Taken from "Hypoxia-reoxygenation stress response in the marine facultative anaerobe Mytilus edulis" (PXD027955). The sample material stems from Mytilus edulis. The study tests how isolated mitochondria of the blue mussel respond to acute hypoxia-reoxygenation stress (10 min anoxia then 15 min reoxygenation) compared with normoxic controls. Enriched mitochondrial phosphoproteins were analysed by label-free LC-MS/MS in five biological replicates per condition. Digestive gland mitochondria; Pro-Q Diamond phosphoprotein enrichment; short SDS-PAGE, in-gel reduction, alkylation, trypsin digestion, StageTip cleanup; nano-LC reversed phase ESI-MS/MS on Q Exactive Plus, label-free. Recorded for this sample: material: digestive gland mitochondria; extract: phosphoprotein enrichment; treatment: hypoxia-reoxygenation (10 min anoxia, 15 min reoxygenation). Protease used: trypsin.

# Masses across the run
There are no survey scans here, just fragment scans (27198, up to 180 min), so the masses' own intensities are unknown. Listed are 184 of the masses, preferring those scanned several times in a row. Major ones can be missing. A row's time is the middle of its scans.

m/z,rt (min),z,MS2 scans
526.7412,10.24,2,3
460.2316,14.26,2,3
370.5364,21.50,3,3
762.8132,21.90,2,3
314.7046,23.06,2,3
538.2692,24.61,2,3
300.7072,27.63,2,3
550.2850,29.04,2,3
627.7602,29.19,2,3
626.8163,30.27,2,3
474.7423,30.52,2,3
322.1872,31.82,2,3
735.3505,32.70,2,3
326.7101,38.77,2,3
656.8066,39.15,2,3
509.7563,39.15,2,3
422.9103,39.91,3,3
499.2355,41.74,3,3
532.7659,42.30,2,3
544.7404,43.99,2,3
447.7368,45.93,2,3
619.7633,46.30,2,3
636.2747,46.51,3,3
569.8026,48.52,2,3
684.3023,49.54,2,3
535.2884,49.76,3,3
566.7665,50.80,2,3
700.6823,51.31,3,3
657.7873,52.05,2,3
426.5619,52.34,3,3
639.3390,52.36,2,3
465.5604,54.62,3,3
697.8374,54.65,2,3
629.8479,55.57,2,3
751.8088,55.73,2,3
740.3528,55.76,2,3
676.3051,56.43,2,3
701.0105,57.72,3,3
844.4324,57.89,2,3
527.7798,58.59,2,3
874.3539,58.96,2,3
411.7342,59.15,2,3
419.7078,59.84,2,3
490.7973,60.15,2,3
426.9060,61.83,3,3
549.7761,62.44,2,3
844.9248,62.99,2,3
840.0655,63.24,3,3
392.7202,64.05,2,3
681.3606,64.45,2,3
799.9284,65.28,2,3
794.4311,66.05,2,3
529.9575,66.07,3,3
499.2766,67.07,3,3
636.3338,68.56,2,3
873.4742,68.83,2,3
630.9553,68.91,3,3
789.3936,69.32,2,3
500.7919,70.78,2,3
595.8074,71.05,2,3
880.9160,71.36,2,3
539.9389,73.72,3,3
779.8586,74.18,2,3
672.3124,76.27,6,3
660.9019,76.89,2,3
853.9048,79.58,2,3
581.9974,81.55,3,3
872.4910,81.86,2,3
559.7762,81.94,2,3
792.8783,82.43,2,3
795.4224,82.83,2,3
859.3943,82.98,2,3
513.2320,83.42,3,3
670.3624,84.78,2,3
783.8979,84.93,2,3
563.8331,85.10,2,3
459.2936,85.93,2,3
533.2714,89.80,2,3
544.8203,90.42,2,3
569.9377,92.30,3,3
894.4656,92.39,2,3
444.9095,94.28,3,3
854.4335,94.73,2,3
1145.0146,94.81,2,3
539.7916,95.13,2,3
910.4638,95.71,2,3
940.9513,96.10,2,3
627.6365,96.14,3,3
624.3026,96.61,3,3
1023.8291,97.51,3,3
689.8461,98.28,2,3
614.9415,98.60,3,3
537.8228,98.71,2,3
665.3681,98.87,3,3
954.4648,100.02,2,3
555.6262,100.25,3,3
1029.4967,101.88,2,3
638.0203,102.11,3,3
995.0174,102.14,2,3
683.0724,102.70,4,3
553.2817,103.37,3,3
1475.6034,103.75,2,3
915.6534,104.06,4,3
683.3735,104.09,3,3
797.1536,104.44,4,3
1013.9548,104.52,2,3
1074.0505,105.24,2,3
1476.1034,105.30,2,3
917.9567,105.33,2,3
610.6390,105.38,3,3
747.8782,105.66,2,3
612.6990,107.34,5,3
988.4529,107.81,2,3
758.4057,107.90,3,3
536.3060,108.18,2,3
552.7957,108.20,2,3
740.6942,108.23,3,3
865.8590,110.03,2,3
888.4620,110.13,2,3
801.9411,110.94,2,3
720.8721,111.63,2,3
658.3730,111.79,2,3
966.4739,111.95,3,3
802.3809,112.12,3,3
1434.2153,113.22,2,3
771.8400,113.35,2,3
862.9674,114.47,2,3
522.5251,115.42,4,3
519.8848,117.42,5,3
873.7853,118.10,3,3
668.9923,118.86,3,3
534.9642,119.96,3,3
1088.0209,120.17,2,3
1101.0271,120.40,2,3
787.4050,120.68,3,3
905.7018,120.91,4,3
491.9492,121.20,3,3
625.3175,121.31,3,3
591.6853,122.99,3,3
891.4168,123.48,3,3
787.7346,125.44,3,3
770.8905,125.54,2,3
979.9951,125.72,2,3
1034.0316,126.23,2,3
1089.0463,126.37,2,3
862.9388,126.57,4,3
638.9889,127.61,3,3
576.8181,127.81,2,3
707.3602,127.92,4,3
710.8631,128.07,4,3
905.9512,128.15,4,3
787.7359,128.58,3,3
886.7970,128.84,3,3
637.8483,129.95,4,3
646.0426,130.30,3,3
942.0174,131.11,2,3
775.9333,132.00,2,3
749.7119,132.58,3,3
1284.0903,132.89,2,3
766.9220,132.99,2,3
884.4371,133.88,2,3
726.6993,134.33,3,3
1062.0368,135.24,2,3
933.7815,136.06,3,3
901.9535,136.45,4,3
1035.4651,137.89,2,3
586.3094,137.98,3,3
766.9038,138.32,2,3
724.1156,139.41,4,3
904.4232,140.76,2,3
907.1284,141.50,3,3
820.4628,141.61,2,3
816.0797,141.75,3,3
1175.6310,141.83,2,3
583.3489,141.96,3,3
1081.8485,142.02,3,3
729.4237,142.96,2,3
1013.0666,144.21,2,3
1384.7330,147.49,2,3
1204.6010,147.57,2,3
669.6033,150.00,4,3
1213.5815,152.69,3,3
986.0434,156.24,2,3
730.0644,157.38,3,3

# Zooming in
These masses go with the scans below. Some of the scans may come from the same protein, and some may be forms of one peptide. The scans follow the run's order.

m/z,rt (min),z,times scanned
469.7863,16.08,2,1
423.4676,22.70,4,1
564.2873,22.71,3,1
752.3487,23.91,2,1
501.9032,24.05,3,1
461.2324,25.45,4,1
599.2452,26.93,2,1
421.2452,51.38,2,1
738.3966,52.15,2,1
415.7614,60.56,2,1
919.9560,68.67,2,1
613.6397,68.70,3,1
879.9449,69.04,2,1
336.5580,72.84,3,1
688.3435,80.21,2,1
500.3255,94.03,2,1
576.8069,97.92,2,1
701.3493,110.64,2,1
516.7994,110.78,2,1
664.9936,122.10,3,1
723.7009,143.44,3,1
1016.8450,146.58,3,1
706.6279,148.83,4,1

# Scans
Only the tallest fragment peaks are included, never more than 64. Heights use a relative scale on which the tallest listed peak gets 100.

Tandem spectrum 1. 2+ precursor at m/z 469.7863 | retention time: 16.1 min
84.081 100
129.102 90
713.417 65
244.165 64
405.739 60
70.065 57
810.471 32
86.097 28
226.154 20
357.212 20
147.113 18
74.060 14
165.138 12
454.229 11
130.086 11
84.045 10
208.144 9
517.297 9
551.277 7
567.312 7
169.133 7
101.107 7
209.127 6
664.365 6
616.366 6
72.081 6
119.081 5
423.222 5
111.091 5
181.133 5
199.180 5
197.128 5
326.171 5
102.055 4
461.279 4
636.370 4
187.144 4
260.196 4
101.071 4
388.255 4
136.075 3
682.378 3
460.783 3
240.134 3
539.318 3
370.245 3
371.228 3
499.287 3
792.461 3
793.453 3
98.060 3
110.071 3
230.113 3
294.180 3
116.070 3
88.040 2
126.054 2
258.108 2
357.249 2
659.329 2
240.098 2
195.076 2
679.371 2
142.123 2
What each peak is: 147.113 [y1] | 244.165 [y2] | 357.249 [y3] | 810.471 [y7] | 405.739 [y7++] | 370.245 [b3] | 792.461 [b7] | 129.102 [y1-H2O] | 130.086 [y1-NH3] | 226.154 [y2-H2O] | 679.371 [y6-H2O] | 101.107 [a1] | 460.783 [precursor-H2O++] | 326.171 [int(PDI)] | 423.222 [int(PDIP)] | 454.229 [int(LQPD)] | 70.065 [imm P] | 84.045 [imm Q-NH3] | 84.081 [imm K-NH3] | 86.097 [imm L/I] | 88.040 [imm D] | 101.071 [imm Q]
Top candidate: KLQPDIPK [tentative, 55%]
From: Uncharacterized protein (MEDL_12369, A0A8S3QTB0), if the peptide is right

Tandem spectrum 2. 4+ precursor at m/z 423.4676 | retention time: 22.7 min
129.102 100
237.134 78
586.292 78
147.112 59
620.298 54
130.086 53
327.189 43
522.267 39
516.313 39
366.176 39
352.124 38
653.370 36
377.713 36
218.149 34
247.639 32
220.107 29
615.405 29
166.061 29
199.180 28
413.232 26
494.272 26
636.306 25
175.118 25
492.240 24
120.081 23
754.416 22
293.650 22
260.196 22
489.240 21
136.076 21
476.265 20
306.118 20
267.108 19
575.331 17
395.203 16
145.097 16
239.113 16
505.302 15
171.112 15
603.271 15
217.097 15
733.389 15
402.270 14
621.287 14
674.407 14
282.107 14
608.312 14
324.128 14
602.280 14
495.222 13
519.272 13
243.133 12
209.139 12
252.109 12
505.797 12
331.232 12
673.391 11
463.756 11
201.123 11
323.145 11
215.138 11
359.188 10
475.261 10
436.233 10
What each peak is: 147.112 [y1] | 218.149 [y2] | 331.232 [y3] | 402.270 [y4] | 516.313 [y5] | 653.370 [y6] | 327.189 [y6++] | 754.416 [y7] | 377.713 [y7++] | 413.232 [y8++] | 463.756 [y9++] | 237.134 [b2] | 366.176 [b3] | 522.267 [b5] | 636.306 [b6] | 129.102 [y1-H2O] | 130.086 [y1-NH3] | 201.123 [y2-NH3] | 519.272 [y10-H2O++] | 209.139 [a2] | 494.272 [a5] | 608.312 [a6] | 306.118 [int(HEG-H2O)] | 323.145 [int(HNA)] | 324.128 [int(HEG)] | 436.233 [int(HNAL)]
Top candidate: VHEGVNETATHNALAK [firm, 99%]
From: Clathrin heavy chain (MEDL_5852, A0A8S3Q3R5)

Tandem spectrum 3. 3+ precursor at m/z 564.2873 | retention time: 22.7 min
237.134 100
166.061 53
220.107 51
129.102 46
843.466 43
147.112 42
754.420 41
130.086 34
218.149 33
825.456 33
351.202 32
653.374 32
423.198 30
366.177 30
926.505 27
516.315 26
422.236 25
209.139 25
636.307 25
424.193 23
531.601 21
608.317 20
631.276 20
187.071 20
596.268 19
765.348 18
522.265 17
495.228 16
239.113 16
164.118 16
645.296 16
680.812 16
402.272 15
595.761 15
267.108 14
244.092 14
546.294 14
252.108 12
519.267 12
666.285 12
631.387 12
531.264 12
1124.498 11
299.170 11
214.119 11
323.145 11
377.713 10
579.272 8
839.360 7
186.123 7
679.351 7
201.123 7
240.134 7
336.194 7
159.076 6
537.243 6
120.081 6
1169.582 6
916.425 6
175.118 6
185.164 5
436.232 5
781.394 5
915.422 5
Same neutral mass as scan 2, in a different charge state and at about the same time. Recurring here: that scan's b6, y1, y2, y4, y5, y6, y7 and y7++.
What each peak is: 147.112 [y1] | 218.149 [y2] | 402.272 [y4] | 516.315 [y5] | 653.374 [y6] | 754.420 [y7] | 377.713 [y7++] | 825.456 [y8] | 926.505 [y9] | 1169.582 [y11] | 531.264 [y15+++] | 237.134 [b2] | 366.177 [b3] | 423.198 [b4] | 522.265 [b5] | 636.307 [b6] | 765.348 [b7] | 645.296 [b12++] | 680.812 [b13++] | 129.102 [y1-H2O] | 130.086 [y1-NH3] | 201.123 [y2-NH3] | 519.267 [y10-H2O++] | 579.272 [b11-H2O++] | 209.139 [a2] | 608.317 [a6] | 159.076 [int(EG-CO)] | 186.123 [int(VN-CO)] | 187.071 [int(EG)] | 214.119 [int(VN)] | 239.113 [int(TH)] | 244.092 [int(NE)] | 252.108 [int(HN)] | 267.108 [int(HE)] | 299.170 [int(NAL)] | 323.145 [int(HNA)] | 424.193 [int(ATHN)] | 436.232 [int(HNAL)] | 531.601 [y15+++ M+1]
Top candidate: VHEGVNETATHNALAK [firm, 99%]
From: Clathrin heavy chain (MEDL_5852, A0A8S3Q3R5)

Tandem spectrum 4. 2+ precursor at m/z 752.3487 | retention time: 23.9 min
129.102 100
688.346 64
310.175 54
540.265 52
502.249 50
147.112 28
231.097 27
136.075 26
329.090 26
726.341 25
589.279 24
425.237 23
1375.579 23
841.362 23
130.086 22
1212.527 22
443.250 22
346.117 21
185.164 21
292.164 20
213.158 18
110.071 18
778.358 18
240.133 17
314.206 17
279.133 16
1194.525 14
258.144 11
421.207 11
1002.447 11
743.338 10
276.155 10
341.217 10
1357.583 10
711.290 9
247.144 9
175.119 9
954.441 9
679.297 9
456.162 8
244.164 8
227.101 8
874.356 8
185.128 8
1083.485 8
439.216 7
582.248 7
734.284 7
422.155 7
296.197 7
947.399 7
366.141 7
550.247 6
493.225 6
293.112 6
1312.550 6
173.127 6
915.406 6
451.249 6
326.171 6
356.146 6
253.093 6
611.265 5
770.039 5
What each peak is: 147.112 [y1] | 276.155 [y2] | 502.249 [y4] | 589.279 [y5] | 726.341 [y6] | 841.362 [y7] | 954.441 [y8] | 1083.485 [y9] | 1212.527 [y10] | 1375.579 [y11] | 292.164 [b2] | 421.207 [b3] | 550.247 [b4] | 778.358 [b6] | 915.406 [b7] | 1002.447 [b8] | 1357.583 [b11] | 679.297 [b11++] | 129.102 [y1-H2O] | 130.086 [y1-NH3] | 258.144 [y2-H2O] | 1194.525 [y10-H2O] | 743.338 [precursor-H2O++] | 356.146 [int(PEE)] | 422.155 [int(YEE)] | 110.071 [imm H] | 136.075 [imm Y]
Top candidate: KYEEIDHSPEEK [firm, 99%]
From: Elongation factor Tu, mitochondrial (MEDL_8704, A0A8S3QDV1)

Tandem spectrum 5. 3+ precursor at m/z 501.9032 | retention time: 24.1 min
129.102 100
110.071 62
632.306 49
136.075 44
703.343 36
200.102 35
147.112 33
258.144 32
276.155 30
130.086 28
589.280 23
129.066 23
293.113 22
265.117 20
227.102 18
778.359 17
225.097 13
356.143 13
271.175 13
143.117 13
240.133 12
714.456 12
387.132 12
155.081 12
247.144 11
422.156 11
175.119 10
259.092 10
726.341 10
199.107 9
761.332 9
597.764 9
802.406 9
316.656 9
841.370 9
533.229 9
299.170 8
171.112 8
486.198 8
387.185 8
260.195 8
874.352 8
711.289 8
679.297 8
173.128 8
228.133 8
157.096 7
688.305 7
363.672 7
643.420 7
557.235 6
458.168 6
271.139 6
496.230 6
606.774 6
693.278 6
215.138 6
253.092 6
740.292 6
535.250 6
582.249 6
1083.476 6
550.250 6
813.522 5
The same neutral mass as scan 4, in a different charge state and at about the same time. Recurring here: scan 4's b4, b6, b11++, y1, y2, y5, y6 and y7.
What each peak is: 147.112 [y1] | 276.155 [y2] | 589.280 [y5] | 726.341 [y6] | 363.672 [y6++] | 841.370 [y7] | 606.774 [y10++] | 688.305 [y11++] | 550.250 [b4] | 778.359 [b6] | 679.297 [b11++] | 129.102 [y1-H2O] | 130.086 [y1-NH3] | 258.144 [y2-H2O] | 387.185 [y3-H2O] | 597.764 [y10-H2O++] | 533.229 [b4-NH3] | 761.332 [b6-NH3] | 496.230 [precursor-NH3+++] | 356.143 [int(PEE)] | 422.156 [int(YEE)] | 110.071 [imm H] | 136.075 [imm Y]
Top candidate: KYEEIDHSPEEK [firm, 99%]
From: Elongation factor Tu, mitochondrial (MEDL_8704, A0A8S3QDV1)
Likely interfering peptide: AGAVAPC(cam)EVK/2 at m/z 501.26, with 129.066 [b2] | 200.102 [b3] | 299.170 [b4] | 535.250 [y4] | 632.306 [y5] | 703.343 [y6] | 802.406 [y7]

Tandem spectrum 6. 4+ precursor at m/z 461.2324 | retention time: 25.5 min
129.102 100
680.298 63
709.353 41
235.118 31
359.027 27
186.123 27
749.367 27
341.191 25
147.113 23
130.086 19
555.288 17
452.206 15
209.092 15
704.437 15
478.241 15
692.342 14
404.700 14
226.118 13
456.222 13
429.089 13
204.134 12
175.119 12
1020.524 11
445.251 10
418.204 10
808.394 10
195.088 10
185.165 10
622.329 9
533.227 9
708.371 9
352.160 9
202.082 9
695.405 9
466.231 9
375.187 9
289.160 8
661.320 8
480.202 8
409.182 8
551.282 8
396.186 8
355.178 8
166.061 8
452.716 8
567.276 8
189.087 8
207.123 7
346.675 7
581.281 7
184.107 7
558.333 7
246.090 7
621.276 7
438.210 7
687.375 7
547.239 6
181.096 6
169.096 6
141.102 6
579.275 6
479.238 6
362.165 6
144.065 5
What each peak is: 147.113 [y1] | 204.134 [y2] | 341.191 [y3] | 456.222 [y4] | 555.288 [y5] | 692.342 [y6] | 346.675 [y6++] | 749.367 [y7] | 375.187 [y7++] | 1020.524 [y10] | 478.241 [b4] | 362.165 [b6++] | 129.102 [y1-H2O] | 130.086 [y1-NH3] | 186.123 [y2-H2O] | 438.210 [y4-H2O] | 226.118 [b2-H2O] | 567.276 [b11-NH3++] | 352.160 [int(HVD)] | 409.182 [int(GHVD)] | 480.202 [int(PHMN)]
Top candidate: DKPHMNVGTIGHVDHGK [firm, 99%]
From: Elongation factor Tu, mitochondrial (MEDL_8704, A0A8S3QDV1)
Likely interfering peptide: IKFDENR/2 at m/z 461.24, with 175.119 [y1] | 289.160 [y2] | 418.204 [y3] | 533.227 [y4] | 680.298 [y5] | 808.394 [y6]

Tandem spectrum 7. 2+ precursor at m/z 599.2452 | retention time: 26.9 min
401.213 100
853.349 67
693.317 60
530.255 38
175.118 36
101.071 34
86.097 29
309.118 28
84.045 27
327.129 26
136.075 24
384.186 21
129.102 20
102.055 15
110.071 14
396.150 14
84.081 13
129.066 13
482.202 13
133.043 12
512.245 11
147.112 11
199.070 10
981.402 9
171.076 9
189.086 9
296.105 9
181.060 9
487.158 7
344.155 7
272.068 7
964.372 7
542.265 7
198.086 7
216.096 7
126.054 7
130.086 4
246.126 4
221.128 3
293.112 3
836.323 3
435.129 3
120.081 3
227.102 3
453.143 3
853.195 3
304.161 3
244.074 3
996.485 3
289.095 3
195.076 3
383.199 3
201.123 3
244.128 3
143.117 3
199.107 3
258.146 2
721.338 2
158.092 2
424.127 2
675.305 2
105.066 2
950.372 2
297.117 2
What each peak is: 175.118 [y1] | 304.161 [y2] | 401.213 [y3] | 530.255 [y4] | 693.317 [y5] | 853.349 [y6] | 981.402 [y7] | 158.092 [y1-NH3] | 383.199 [y3-H2O] | 384.186 [y3-NH3] | 512.245 [y4-H2O] | 675.305 [y5-H2O] | 836.323 [y6-NH3] | 964.372 [y7-NH3] | 482.202 [y7-H2O++] | 199.070 [b2-H2O] | 327.129 [b3-H2O] | 487.158 [b4-H2O] | 102.055 [a1] | 189.086 [a2] | 198.086 [int(SQ-H2O)] | 199.107 [int(EP-CO)] | 216.096 [int(SQ)] | 227.102 [int(EP)] | 289.095 [int(QC(cam))] | 293.112 [int(YE)] | 435.129 [int(C(cam)YE-H2O)] | 453.143 [int(C(cam)YE)] | 84.045 [imm E-H2O] | 101.071 [imm Q] | 133.043 [imm C(cam)] | 136.075 [imm Y]
Top candidate: ESQC(cam)YEPER [firm, 99%]
From: Clathrin heavy chain (MEDL_5852, A0A8S3Q3R5)

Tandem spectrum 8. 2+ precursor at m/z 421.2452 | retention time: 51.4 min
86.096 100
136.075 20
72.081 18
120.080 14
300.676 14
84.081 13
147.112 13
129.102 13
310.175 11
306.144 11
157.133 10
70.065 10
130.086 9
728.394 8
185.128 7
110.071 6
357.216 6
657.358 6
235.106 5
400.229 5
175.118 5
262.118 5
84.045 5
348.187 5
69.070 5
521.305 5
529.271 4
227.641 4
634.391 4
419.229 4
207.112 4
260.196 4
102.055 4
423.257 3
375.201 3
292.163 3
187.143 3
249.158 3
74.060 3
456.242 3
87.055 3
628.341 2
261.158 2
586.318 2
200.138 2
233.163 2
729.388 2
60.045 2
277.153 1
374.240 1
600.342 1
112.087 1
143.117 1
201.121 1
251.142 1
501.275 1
What each peak is: 147.112 [y1] | 310.175 [y2] | 423.257 [y3] | 586.318 [y4] | 657.358 [y5] | 728.394 [y6] | 185.128 [b2] | 419.229 [b4] | 129.102 [y1-H2O] | 130.086 [y1-NH3] | 292.163 [y2-H2O] | 157.133 [a2] | 207.112 [int(AY-CO)] | 235.106 [int(AY)] | 249.158 [int(YL-CO)] | 277.153 [int(YL)] | 306.144 [int(AAY)] | 348.187 [int(AYL)] | 84.081 [imm K-NH3] | 86.096 [imm L/I] | 136.075 [imm Y]
Top candidate: IAAYLYK [firm, 99%]
From: Clathrin heavy chain (MEDL_5852, A0A8S3Q3R5)

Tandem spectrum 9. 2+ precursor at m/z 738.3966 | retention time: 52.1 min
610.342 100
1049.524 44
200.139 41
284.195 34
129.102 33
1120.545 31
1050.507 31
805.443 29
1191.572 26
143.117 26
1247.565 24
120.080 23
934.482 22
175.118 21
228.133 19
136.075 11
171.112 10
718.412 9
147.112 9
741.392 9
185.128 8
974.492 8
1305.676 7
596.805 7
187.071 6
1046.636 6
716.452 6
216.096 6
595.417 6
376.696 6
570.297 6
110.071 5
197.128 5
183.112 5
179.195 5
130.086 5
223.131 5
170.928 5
What each peak is: no assignments
Top candidate: unidentified

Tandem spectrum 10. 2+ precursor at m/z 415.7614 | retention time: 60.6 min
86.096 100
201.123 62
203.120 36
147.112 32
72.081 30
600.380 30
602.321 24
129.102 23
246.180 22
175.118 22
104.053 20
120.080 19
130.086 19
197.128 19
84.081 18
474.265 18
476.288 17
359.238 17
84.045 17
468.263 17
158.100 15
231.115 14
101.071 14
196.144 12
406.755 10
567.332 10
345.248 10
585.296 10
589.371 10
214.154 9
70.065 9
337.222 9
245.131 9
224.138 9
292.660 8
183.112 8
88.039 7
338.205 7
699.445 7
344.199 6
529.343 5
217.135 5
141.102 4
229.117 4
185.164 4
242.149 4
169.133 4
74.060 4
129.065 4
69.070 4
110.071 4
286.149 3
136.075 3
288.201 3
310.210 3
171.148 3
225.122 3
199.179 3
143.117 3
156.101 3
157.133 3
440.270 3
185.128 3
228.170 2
What each peak is: 147.112 [y1] | 246.180 [y2] | 345.248 [y3] | 476.288 [y4] | 589.371 [y5] | 242.149 [b2] | 129.102 [y1-H2O] | 130.086 [y1-NH3] | 228.170 [y2-H2O] | 224.138 [b2-H2O] | 225.122 [b2-NH3] | 337.222 [b3-H2O] | 338.205 [b3-NH3] | 468.263 [b4-H2O] | 567.332 [b5-H2O] | 101.071 [a1] | 214.154 [a2] | 406.755 [precursor-H2O++] | 203.120 [int(MV-CO)] | 217.135 [int(IM-CO)] | 231.115 [int(MV)] | 245.131 [int(IM)] | 344.199 [int(IMV)] | 72.081 [imm V] | 84.045 [imm Q-NH3] | 84.081 [imm K-NH3] | 86.096 [imm L/I] | 104.053 [imm M]
Top candidate: QLIMVVK [firm, 99%]
From: Clathrin heavy chain (MEDL_5852, A0A8S3Q3R5)

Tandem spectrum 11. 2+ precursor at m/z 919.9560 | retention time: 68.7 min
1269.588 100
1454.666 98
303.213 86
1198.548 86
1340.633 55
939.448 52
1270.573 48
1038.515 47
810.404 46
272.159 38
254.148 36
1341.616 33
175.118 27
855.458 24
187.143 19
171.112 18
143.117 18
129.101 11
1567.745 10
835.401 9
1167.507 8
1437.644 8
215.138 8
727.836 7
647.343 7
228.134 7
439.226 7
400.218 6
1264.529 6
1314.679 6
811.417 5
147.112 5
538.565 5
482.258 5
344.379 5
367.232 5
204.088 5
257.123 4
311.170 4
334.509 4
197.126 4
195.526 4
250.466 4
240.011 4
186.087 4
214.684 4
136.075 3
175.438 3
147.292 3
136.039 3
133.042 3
What each peak is: 175.118 [y1] | 303.213 [y2] | 647.343 [y5] | 810.404 [y6] | 939.448 [y7] | 1038.515 [y8] | 1198.548 [y9] | 1269.588 [y10] | 1340.633 [y11] | 1454.666 [y12] | 727.836 [y12++] | 1567.745 [y13] | 171.112 [b2] | 272.159 [b3] | 1437.644 [y12-NH3] | 254.148 [b3-H2O] | 367.232 [b4-H2O] | 482.258 [b5-NH3] | 143.117 [a2] | 186.087 [int(NA)] | 187.143 [int(IT-CO)] | 197.126 [int(IT-H2O)] | 215.138 [int(IT)] | 228.134 [int(IN)] | 257.123 [int(NAA)] | 400.218 [int(TINA)] | 133.042 [imm C(cam)] | 136.075 [imm Y]
Top candidate: GITINAAC(cam)VEYQTDKR [firm, 99%]
From: Elongation factor Tu, mitochondrial (MEDL_8704, A0A8S3QDV1)

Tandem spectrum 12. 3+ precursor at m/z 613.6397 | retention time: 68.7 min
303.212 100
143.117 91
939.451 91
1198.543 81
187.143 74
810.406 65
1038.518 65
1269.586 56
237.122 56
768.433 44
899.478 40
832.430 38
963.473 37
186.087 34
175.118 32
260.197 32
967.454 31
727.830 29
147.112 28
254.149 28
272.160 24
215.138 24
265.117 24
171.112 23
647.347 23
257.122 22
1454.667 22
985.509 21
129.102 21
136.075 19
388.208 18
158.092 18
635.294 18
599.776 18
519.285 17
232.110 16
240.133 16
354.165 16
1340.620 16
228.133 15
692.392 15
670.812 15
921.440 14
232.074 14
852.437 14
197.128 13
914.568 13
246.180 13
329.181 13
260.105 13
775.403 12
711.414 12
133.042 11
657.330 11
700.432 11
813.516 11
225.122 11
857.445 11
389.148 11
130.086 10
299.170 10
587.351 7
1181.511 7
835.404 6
The same neutral mass as scan 11, in a different charge state and at about the same time. Recurring here: scan 11's y6, y7, y8, y9, y10, y11, y12 and y12++.
What each peak is: 175.118 [y1] | 303.212 [y2] | 519.285 [y4] | 647.347 [y5] | 810.406 [y6] | 939.451 [y7] | 1038.518 [y8] | 1198.543 [y9] | 599.776 [y9++] | 1269.586 [y10] | 635.294 [y10++] | 1340.620 [y11] | 670.812 [y11++] | 1454.667 [y12] | 727.830 [y12++] | 171.112 [b2] | 272.160 [b3] | 158.092 [y1-NH3] | 921.440 [y7-H2O] | 1181.511 [y9-NH3] | 254.149 [b3-H2O] | 143.117 [a2] | 186.087 [int(NA)] | 187.143 [int(IT-CO)] | 197.128 [int(IT-H2O)] | 215.138 [int(IT)] | 228.133 [int(IN)] | 232.074 [int(AC(cam))] | 232.110 [int(C(cam)V-CO)] | 257.122 [int(NAA)] | 260.105 [int(C(cam)V)] | 299.170 [int(INA)] | 329.181 [int(TIN)] | 389.148 [int(C(cam)VE)] | 133.042 [imm C(cam)] | 136.075 [imm Y]
Top candidate: GITINAAC(cam)VEYQTDKR [firm, 99%]
From: Elongation factor Tu, mitochondrial (MEDL_8704, A0A8S3QDV1)

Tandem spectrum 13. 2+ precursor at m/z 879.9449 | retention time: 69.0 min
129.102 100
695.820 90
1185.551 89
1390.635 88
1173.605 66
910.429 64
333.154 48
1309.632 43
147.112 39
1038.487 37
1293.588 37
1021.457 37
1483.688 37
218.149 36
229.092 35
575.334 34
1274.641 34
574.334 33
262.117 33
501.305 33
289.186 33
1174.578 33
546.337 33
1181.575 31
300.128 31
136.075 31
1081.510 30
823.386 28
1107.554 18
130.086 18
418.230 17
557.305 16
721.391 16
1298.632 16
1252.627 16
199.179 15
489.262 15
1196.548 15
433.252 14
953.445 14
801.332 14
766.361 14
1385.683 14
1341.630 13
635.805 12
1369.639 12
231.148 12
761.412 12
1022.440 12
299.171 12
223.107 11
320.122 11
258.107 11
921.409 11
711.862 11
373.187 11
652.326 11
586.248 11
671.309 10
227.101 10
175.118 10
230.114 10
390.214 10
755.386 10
What each peak is: 147.112 [y1] | 218.149 [y2] | 289.186 [y3] | 418.230 [y4] | 489.262 [y5] | 652.326 [y6] | 766.361 [y7] | 823.386 [y8] | 910.429 [y9] | 1038.487 [y10] | 1185.551 [y11] | 1298.632 [y12] | 1483.688 [y14] | 390.214 [b3] | 574.334 [b5] | 721.391 [b6] | 1107.554 [b10] | 635.805 [b11++] | 129.102 [y1-H2O] | 130.086 [y1-NH3] | 1021.457 [y10-NH3] | 373.187 [b3-NH3] | 557.305 [b5-NH3] | 1252.627 [b11-H2O] | 546.337 [a5] | 299.171 [int(NAL)] | 333.154 [int(FNA)] | 136.075 [imm Y]
Top candidate: KFNALFQSGNYAEAAK [firm, 99%]
From: Clathrin heavy chain (MEDL_5852, A0A8S3Q3R5)

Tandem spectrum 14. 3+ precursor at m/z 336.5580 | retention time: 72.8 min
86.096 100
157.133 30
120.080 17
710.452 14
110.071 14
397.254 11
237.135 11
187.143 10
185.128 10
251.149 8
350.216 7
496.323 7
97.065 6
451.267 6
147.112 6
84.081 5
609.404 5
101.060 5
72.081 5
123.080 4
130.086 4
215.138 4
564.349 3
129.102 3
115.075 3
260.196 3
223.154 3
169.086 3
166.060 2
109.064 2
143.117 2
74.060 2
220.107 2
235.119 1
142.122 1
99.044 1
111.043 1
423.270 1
What each peak is: 147.112 [y1] | 74.060 [y1++] | 260.196 [y2] | 397.254 [y3] | 496.323 [y4] | 609.404 [y5] | 710.452 [y6] | 185.128 [b2] | 129.102 [y1-H2O] | 130.086 [y1-NH3] | 157.133 [a2] | 187.143 [int(IT-CO)] | 215.138 [int(IT)] | 223.154 [int(HL-CO)] | 237.135 [int(VH)] | 251.149 [int(HL)] | 350.216 [int(LVH)] | 451.267 [int(TLVH)] | 72.081 [imm V] | 84.081 [imm K-NH3] | 86.096 [imm L/I] | 110.071 [imm H]
Top candidate: LAITLVHLK [firm, 99%]
From: Clathrin heavy chain (MEDL_5852, A0A8S3Q3R5)

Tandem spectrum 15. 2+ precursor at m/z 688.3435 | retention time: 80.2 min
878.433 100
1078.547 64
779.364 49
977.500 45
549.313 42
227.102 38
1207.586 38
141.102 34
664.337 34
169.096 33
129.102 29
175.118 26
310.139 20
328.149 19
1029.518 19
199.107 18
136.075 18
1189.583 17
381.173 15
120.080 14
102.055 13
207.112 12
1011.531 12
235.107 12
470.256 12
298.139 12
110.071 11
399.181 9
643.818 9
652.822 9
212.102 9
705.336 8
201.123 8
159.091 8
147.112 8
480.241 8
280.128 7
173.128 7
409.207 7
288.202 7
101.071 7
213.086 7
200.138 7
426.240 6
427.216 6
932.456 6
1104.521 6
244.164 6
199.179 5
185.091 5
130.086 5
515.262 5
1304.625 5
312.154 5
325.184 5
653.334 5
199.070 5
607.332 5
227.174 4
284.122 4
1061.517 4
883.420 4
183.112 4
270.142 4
What each peak is: 175.118 [y1] | 288.202 [y2] | 549.313 [y4] | 664.337 [y5] | 779.364 [y6] | 878.433 [y7] | 977.500 [y8] | 1078.547 [y9] | 1207.586 [y10] | 652.822 [y11++] | 169.096 [b2] | 298.139 [b3] | 399.181 [b4] | 1061.517 [y9-NH3] | 1189.583 [y10-H2O] | 643.818 [y11-H2O++] | 280.128 [b3-H2O] | 381.173 [b4-H2O] | 480.241 [b5-H2O] | 141.102 [a2] | 270.142 [a3] | 173.128 [int(TV-CO)] | 183.112 [int(TV-H2O)] | 199.107 [int(PE-CO)] | 201.123 [int(TV)] | 227.102 [int(PE)] | 310.139 [int(PET-H2O)] | 328.149 [int(PET)] | 427.216 [int(PETV)] | 102.055 [imm E] | 120.080 [imm F]
Top candidate: APETVVDDNFIR [firm, 99%]
From: MRPS24 (MEDL_52686, A0A8S3U3C7)

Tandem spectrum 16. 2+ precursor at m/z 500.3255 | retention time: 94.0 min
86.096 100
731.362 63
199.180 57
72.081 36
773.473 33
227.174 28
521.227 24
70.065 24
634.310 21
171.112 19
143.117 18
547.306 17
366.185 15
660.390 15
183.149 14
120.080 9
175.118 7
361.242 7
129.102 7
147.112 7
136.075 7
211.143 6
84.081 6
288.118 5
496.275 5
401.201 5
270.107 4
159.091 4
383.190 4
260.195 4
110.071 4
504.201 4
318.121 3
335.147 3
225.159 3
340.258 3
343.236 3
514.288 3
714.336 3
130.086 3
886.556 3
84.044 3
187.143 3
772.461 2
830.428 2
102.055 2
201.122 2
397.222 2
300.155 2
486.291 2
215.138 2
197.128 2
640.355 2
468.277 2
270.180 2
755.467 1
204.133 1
What each peak is: 147.112 [y1] | 260.195 [y2] | 361.242 [y3] | 547.306 [y5] | 660.390 [y6] | 773.473 [y7] | 886.556 [y8] | 227.174 [b2] | 340.258 [b3] | 129.102 [y1-H2O] | 130.086 [y1-NH3] | 343.236 [y3-H2O] | 755.467 [y7-H2O] | 199.180 [a2] | 187.143 [int(TI-CO)] | 197.128 [int(TI-H2O)] | 215.138 [int(TI)] | 270.107 [int(GET-H2O)] | 288.118 [int(GET)] | 300.155 [int(LGE)] | 401.201 [int(LGET)] | 84.044 [imm E-H2O] | 84.081 [imm K-NH3] | 86.096 [imm L/I] | 102.055 [imm E]
Top candidate: LILLGETIK [firm, 99%]
From: Putative cyclooxygenase (D6BLY2)
Likely interfering peptide: GLVPLWC(cam)R/2 at m/z 500.77, with 171.112 [b2] | 175.118 [y1] | 270.180 [b3] | 335.147 [y2] | 521.227 [y3] | 634.310 [y4] | 731.362 [y5] | 830.428 [y6]

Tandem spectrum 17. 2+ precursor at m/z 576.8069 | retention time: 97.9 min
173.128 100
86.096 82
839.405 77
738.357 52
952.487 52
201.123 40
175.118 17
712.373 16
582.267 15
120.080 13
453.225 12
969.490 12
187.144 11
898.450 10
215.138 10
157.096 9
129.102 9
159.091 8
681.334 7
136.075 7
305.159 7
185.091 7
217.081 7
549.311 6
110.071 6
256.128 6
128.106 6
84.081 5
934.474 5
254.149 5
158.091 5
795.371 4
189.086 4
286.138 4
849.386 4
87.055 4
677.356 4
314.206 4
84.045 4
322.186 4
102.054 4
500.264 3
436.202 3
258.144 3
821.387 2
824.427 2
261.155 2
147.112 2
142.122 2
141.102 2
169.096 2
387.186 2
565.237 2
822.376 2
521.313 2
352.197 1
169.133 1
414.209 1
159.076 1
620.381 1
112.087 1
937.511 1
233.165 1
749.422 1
What each peak is: 175.118 [y1] | 322.186 [y2] | 453.225 [y3] | 582.267 [y4] | 681.334 [y5] | 738.357 [y6] | 839.405 [y7] | 952.487 [y8] | 201.123 [b2] | 314.206 [b3] | 158.091 [y1-NH3] | 305.159 [y2-NH3] | 436.202 [y3-NH3] | 565.237 [y4-NH3] | 821.387 [y7-H2O] | 822.376 [y7-NH3] | 934.474 [y8-H2O] | 173.128 [a2] | 129.102 [int(GV-CO)] | 157.096 [int(GV)] | 159.076 [int(TG)] | 187.144 [int(IT-CO)] | 215.138 [int(IT)] | 258.144 [int(TGV)] | 286.138 [int(GVE)] | 387.186 [int(TGVE)] | 84.045 [imm E-H2O] | 86.096 [imm L/I] | 102.054 [imm E] | 112.087 [imm R-NH3] | 120.080 [imm F]
Top candidate: SIITGVEMFR [firm, 99%]
From: Elongation factor Tu, mitochondrial (MEDL_8704, A0A8S3QDV1)

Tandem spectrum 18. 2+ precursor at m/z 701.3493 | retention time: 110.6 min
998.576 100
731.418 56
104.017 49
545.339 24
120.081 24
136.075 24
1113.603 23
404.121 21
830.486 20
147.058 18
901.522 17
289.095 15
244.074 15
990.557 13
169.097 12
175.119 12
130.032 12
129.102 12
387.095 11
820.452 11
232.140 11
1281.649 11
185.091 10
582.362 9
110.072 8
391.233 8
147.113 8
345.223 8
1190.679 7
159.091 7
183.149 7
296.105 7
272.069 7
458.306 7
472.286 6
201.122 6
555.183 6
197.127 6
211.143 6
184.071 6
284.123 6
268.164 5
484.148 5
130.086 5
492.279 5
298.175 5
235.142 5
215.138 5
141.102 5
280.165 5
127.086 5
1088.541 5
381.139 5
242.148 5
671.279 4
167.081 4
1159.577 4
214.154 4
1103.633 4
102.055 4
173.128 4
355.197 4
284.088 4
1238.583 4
What each peak is: 175.119 [y1] | 232.140 [y2] | 345.223 [y3] | 458.306 [y4] | 545.339 [y5] | 731.418 [y6] | 830.486 [y7] | 901.522 [y8] | 998.576 [y9] | 1113.603 [y10] | 289.095 [b2] | 404.121 [b3] | 671.279 [b6] | 272.069 [b2-NH3] | 387.095 [b3-NH3] | 484.148 [b4-NH3] | 555.183 [b5-NH3] | 147.058 [a1] | 141.102 [int(PA-CO)] | 169.097 [int(PA)] | 173.128 [int(SL-CO)] | 201.122 [int(SL)] | 268.164 [int(PAV)] | 284.123 [int(DPA)] | 159.091 [imm W]
Top candidate: C(pam)NDPAVWSLLGR [fair, 70%]
From: Clathrin heavy chain (MEDL_5852, A0A8S3Q3R5), if the peptide is right

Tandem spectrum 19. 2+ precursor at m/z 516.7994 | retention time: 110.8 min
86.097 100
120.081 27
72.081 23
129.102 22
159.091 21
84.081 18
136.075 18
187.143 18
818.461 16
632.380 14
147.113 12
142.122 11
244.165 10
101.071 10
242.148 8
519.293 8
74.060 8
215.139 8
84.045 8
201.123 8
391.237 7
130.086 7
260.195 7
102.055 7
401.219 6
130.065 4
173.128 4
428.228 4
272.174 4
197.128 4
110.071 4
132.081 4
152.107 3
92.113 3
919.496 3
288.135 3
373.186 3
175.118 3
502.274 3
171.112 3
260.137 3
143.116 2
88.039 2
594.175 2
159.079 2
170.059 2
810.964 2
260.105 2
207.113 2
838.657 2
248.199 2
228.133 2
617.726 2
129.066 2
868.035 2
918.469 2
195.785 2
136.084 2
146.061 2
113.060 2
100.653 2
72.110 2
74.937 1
What each peak is: 147.113 [y1] | 260.195 [y2] | 391.237 [y3] | 519.293 [y4] | 632.380 [y5] | 818.461 [y6] | 919.496 [y7] | 215.139 [b2] | 401.219 [b3] | 129.102 [y1-H2O] | 130.086 [y1-NH3] | 502.274 [y4-NH3] | 197.128 [b2-H2O] | 187.143 [a2] | 242.148 [int(LQ)] | 260.105 [int(QM)] | 260.137 [int(TW-CO)] | 288.135 [int(TW)] | 428.228 [int(WLQ)] | 74.060 [imm T] | 84.045 [imm Q-NH3] | 84.081 [imm K-NH3] | 86.097 [imm L/I] | 101.071 [imm Q] | 159.091 [imm W]
Top candidate: LTWLQMLK [firm, 99%]
From: SLC37A1_2 (MEDL_52844, A0A8S3UAH7)

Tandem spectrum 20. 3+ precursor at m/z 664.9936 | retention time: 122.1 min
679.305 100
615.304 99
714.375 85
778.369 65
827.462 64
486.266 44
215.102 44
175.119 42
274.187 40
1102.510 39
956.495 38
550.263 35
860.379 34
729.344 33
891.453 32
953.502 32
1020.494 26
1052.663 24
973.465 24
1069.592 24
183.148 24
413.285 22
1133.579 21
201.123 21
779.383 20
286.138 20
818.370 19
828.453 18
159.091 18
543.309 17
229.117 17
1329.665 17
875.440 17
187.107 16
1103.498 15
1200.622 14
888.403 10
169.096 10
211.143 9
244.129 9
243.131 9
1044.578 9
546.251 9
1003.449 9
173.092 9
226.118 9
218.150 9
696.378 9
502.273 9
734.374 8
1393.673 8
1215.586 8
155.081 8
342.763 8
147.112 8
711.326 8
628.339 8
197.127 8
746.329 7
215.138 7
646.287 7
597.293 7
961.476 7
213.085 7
What each peak is: 175.119 [y1] | 274.187 [y2] | 550.263 [y4] | 679.305 [y5] | 778.369 [y6] | 891.453 [y7] | 1020.494 [y8] | 1133.579 [y9] | 1393.673 [y11] | 215.102 [b2] | 286.138 [b3] | 729.344 [b7] | 860.379 [b8] | 973.465 [b9] | 1102.510 [b10] | 1215.586 [b11] | 486.266 [y4-CH4SO] | 615.304 [y5-CH4SO] | 714.375 [y6-CH4SO] | 827.462 [y7-CH4SO] | 956.495 [y8-CH4SO] | 1069.592 [y9-CH4SO] | 1200.622 [y10-CH4SO] | 1329.665 [y11-CH4SO] | 711.326 [b7-H2O] | 187.107 [a2] | 201.123 [int(VE-CO)] | 215.138 [int(LE-CO)] | 229.117 [int(VE)] | 243.131 [int(LE)] | 244.129 [int(DK)]
Top candidate: VDAADKEMLELVEM(ox)EVR [firm, 99%]
From: Elongation factor Tu, mitochondrial (MEDL_8704, A0A8S3QDV1)

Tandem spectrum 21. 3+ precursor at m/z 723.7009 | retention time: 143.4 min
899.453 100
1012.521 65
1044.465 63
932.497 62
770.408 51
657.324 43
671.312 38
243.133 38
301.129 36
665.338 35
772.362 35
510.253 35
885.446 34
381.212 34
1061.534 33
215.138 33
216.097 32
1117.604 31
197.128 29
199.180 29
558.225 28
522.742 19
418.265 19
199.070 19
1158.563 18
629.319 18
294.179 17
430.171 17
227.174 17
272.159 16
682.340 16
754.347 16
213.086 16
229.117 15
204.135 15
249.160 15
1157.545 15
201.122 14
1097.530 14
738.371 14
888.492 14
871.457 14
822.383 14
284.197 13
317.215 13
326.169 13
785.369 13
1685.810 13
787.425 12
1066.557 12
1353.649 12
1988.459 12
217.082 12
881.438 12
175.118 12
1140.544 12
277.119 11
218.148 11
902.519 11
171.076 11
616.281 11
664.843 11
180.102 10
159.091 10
What each peak is: 294.179 [y2] | 381.212 [y3] | 510.253 [y4] | 657.324 [y5] | 770.408 [y6] | 899.453 [y7] | 1012.521 [y8] | 301.129 [b2] | 430.171 [b3] | 558.225 [b4] | 671.312 [b5] | 772.362 [b6] | 1044.465 [b9] | 522.742 [b9++] | 1157.545 [b10] | 881.438 [y7-H2O] | 754.347 [b6-H2O] | 1140.544 [b10-NH3] | 197.128 [int(LT-H2O)] | 199.070 [int(ES-H2O)] | 199.180 [int(LI-CO)] | 215.138 [int(LT)] | 216.097 [int(TN)] | 217.082 [int(ES)] | 227.174 [int(LI)] | 243.133 [int(IE)] | 277.119 [int(FE)] | 284.197 [int(GLI)]
Top candidate: YHEQLTTNGLIEIFESFK [firm, 99%]
From: Clathrin heavy chain (MEDL_5852, A0A8S3Q3R5)

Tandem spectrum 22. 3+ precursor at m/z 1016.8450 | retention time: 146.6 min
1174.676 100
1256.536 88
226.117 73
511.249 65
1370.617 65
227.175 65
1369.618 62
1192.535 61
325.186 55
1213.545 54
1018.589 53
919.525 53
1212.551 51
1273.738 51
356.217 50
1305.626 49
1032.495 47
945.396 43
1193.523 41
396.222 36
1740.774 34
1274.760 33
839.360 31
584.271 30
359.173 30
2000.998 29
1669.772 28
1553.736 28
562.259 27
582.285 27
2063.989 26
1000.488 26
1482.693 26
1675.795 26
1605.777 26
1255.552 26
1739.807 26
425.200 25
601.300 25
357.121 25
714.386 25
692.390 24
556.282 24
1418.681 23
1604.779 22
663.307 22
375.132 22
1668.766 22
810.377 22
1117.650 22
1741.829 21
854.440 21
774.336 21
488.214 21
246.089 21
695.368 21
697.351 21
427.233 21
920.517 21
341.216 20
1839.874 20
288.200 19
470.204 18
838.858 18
What each peak is: 425.200 [y3] | 562.259 [y4] | 663.307 [y5] | 810.377 [y6] | 1256.536 [y10] | 1369.618 [y11] | 1482.693 [y12] | 1553.736 [y13] | 1668.766 [y14] | 1739.807 [y15] | 2063.989 [y18] | 1032.495 [y18++] | 227.175 [b2] | 356.217 [b3] | 601.300 [b5] | 714.386 [b6] | 470.204 [y7-H2O++] | 1192.535 [y10-CH4SO] | 1305.626 [y11-CH4SO] | 1675.795 [y15-CH4SO] | 584.271 [b5-NH3] | 697.351 [b6-NH3] | 325.186 [int(PQV)] | 341.216 [int(NLL)] | 357.121 [int(EMN-H2O)] | 359.173 [int(MNL)] | 375.132 [int(EMN)] | 396.222 [int(APQV)] | 488.214 [int(LEMN)] | 511.249 [int(PQVAD)] | 582.285 [int(PQVADA)] | 1370.617 [y11 M+1] | 1669.772 [y14 M+1]
Top candidate: LLEMNLLSAPQVADAILGNQM(ox)FTHYDK [firm, 99%]
From: Clathrin heavy chain (MEDL_5852, A0A8S3Q3R5)

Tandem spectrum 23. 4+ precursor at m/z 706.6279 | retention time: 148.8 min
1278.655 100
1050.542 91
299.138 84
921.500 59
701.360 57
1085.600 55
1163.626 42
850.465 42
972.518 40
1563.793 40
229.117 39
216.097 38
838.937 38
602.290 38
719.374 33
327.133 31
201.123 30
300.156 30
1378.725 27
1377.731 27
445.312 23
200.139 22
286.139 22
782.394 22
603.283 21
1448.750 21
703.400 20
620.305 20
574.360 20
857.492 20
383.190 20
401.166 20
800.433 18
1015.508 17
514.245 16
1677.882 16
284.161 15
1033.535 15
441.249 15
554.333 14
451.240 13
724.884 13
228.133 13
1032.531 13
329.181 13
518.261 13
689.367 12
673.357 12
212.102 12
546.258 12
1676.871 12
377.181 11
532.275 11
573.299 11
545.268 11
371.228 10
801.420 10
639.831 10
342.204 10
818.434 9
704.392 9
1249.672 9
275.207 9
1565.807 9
What each peak is: 275.207 [y2] | 445.312 [y4] | 574.360 [y5] | 703.400 [y6] | 850.465 [y7] | 284.161 [y7+++] | 921.500 [y8] | 1050.542 [y9] | 1163.626 [y10] | 1278.655 [y11] | 639.831 [y11++] | 1377.731 [y12] | 689.367 [y12++] | 1448.750 [y13] | 724.884 [y13++] | 1563.793 [y14] | 782.394 [y14++] | 1676.871 [y15] | 838.937 [y15++] | 620.305 [b6] | 719.374 [b7] | 818.434 [b8] | 1033.535 [b10] | 1032.531 [y9-H2O] | 212.102 [b2-H2O] | 383.190 [b4-NH3] | 545.268 [b5-H2O] | 546.258 [b5-NH3] | 602.290 [b6-H2O] | 603.283 [b6-NH3] | 701.360 [b7-H2O] | 800.433 [b8-H2O] | 801.420 [b8-NH3] | 1015.508 [b10-H2O] | 200.139 [int(NI-CO)] | 201.123 [int(VT)] | 216.097 [int(TN)] | 228.133 [int(NI)] | 229.117 [int(LD)] | 286.139 [int(DAV)] | 300.156 [int(LDA)] | 329.181 [int(TNI)] | 342.204 [int(ILD)] | 377.181 [int(GYGV)] | 401.166 [int(DAVD)] | 1378.725 [y12 M+1] | 1677.882 [y15 M+1]
Top candidate: QTIGYGVVTNILDAVDIEAFEEGLKK at M+1 [firm, 99%]
From: Elongation factor Tu, mitochondrial (MEDL_8704, A0A8S3QDV1)

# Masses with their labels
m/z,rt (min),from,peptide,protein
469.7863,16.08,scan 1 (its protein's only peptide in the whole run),KLQPDIPK (uncertain),"Uncharacterized protein (A0A8S3QTB0), if the peptide is right (rests on one peptide)"
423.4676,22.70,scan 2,VHEGVNETATHNALAK,Clathrin heavy chain (A0A8S3Q3R5)
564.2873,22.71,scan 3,VHEGVNETATHNALAK,Clathrin heavy chain (A0A8S3Q3R5)
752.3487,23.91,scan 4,KYEEIDHSPEEK,"Elongation factor Tu, mitochondrial (A0A8S3QDV1)"
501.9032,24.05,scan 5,KYEEIDHSPEEK,"Elongation factor Tu, mitochondrial (A0A8S3QDV1)"
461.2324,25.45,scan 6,DKPHMNVGTIGHVDHGK,"Elongation factor Tu, mitochondrial (A0A8S3QDV1)"
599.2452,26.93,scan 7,ESQC(cam)YEPER,Clathrin heavy chain (A0A8S3Q3R5)
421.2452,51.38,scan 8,IAAYLYK,Clathrin heavy chain (A0A8S3Q3R5)
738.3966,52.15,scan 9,no label,-
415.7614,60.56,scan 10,QLIMVVK,Clathrin heavy chain (A0A8S3Q3R5)
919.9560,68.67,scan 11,GITINAAC(cam)VEYQTDKR,"Elongation factor Tu, mitochondrial (A0A8S3QDV1)"
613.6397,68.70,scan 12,GITINAAC(cam)VEYQTDKR,"Elongation factor Tu, mitochondrial (A0A8S3QDV1)"
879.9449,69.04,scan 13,KFNALFQSGNYAEAAK,Clathrin heavy chain (A0A8S3Q3R5)
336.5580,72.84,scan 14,LAITLVHLK,Clathrin heavy chain (A0A8S3Q3R5)
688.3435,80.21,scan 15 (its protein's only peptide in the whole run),APETVVDDNFIR,MRPS24 (A0A8S3U3C7) (rests on one peptide)
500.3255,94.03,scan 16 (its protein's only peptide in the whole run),LILLGETIK,Putative cyclooxygenase (D6BLY2) (rests on one peptide)
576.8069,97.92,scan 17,SIITGVEMFR,"Elongation factor Tu, mitochondrial (A0A8S3QDV1)"
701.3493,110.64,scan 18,C(pam)NDPAVWSLLGR (uncertain),"Clathrin heavy chain (A0A8S3Q3R5), if the peptide is right"
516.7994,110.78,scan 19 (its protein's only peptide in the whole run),LTWLQMLK,SLC37A1_2 (A0A8S3UAH7) (rests on one peptide)
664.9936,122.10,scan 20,VDAADKEMLELVEM(ox)EVR,"Elongation factor Tu, mitochondrial (A0A8S3QDV1)"
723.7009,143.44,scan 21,YHEQLTTNGLIEIFESFK,Clathrin heavy chain (A0A8S3Q3R5)
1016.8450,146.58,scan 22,LLEMNLLSAPQVADAILGNQM(ox)FTHYDK,Clathrin heavy chain (A0A8S3Q3R5)
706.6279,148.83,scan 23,QTIGYGVVTNILDAVDIEAFEEGLKK at M+1,"Elongation factor Tu, mitochondrial (A0A8S3QDV1)"

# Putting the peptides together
- Scans 2, 3, 7, 8, 10, 13, 14, 21 and 22: 8 peptides of Clathrin heavy chain (MEDL_5852, A0A8S3Q3R5). These scans cover residues 373-388, 590-616, 695-712, 756-764, 837-843, 872-887, 1258-1266 and 1541-1547 of its 1706 residues. Scan 18 may belong here too.
- Scans 4, 5, 6, 11, 12, 17, 20 and 23: 6 peptides of Elongation factor Tu, mitochondrial (MEDL_8704, A0A8S3QDV1). These scans cover residues 69-85, 106-117, 120-135, 198-214, 315-324 and 442-467 of its 481 residues.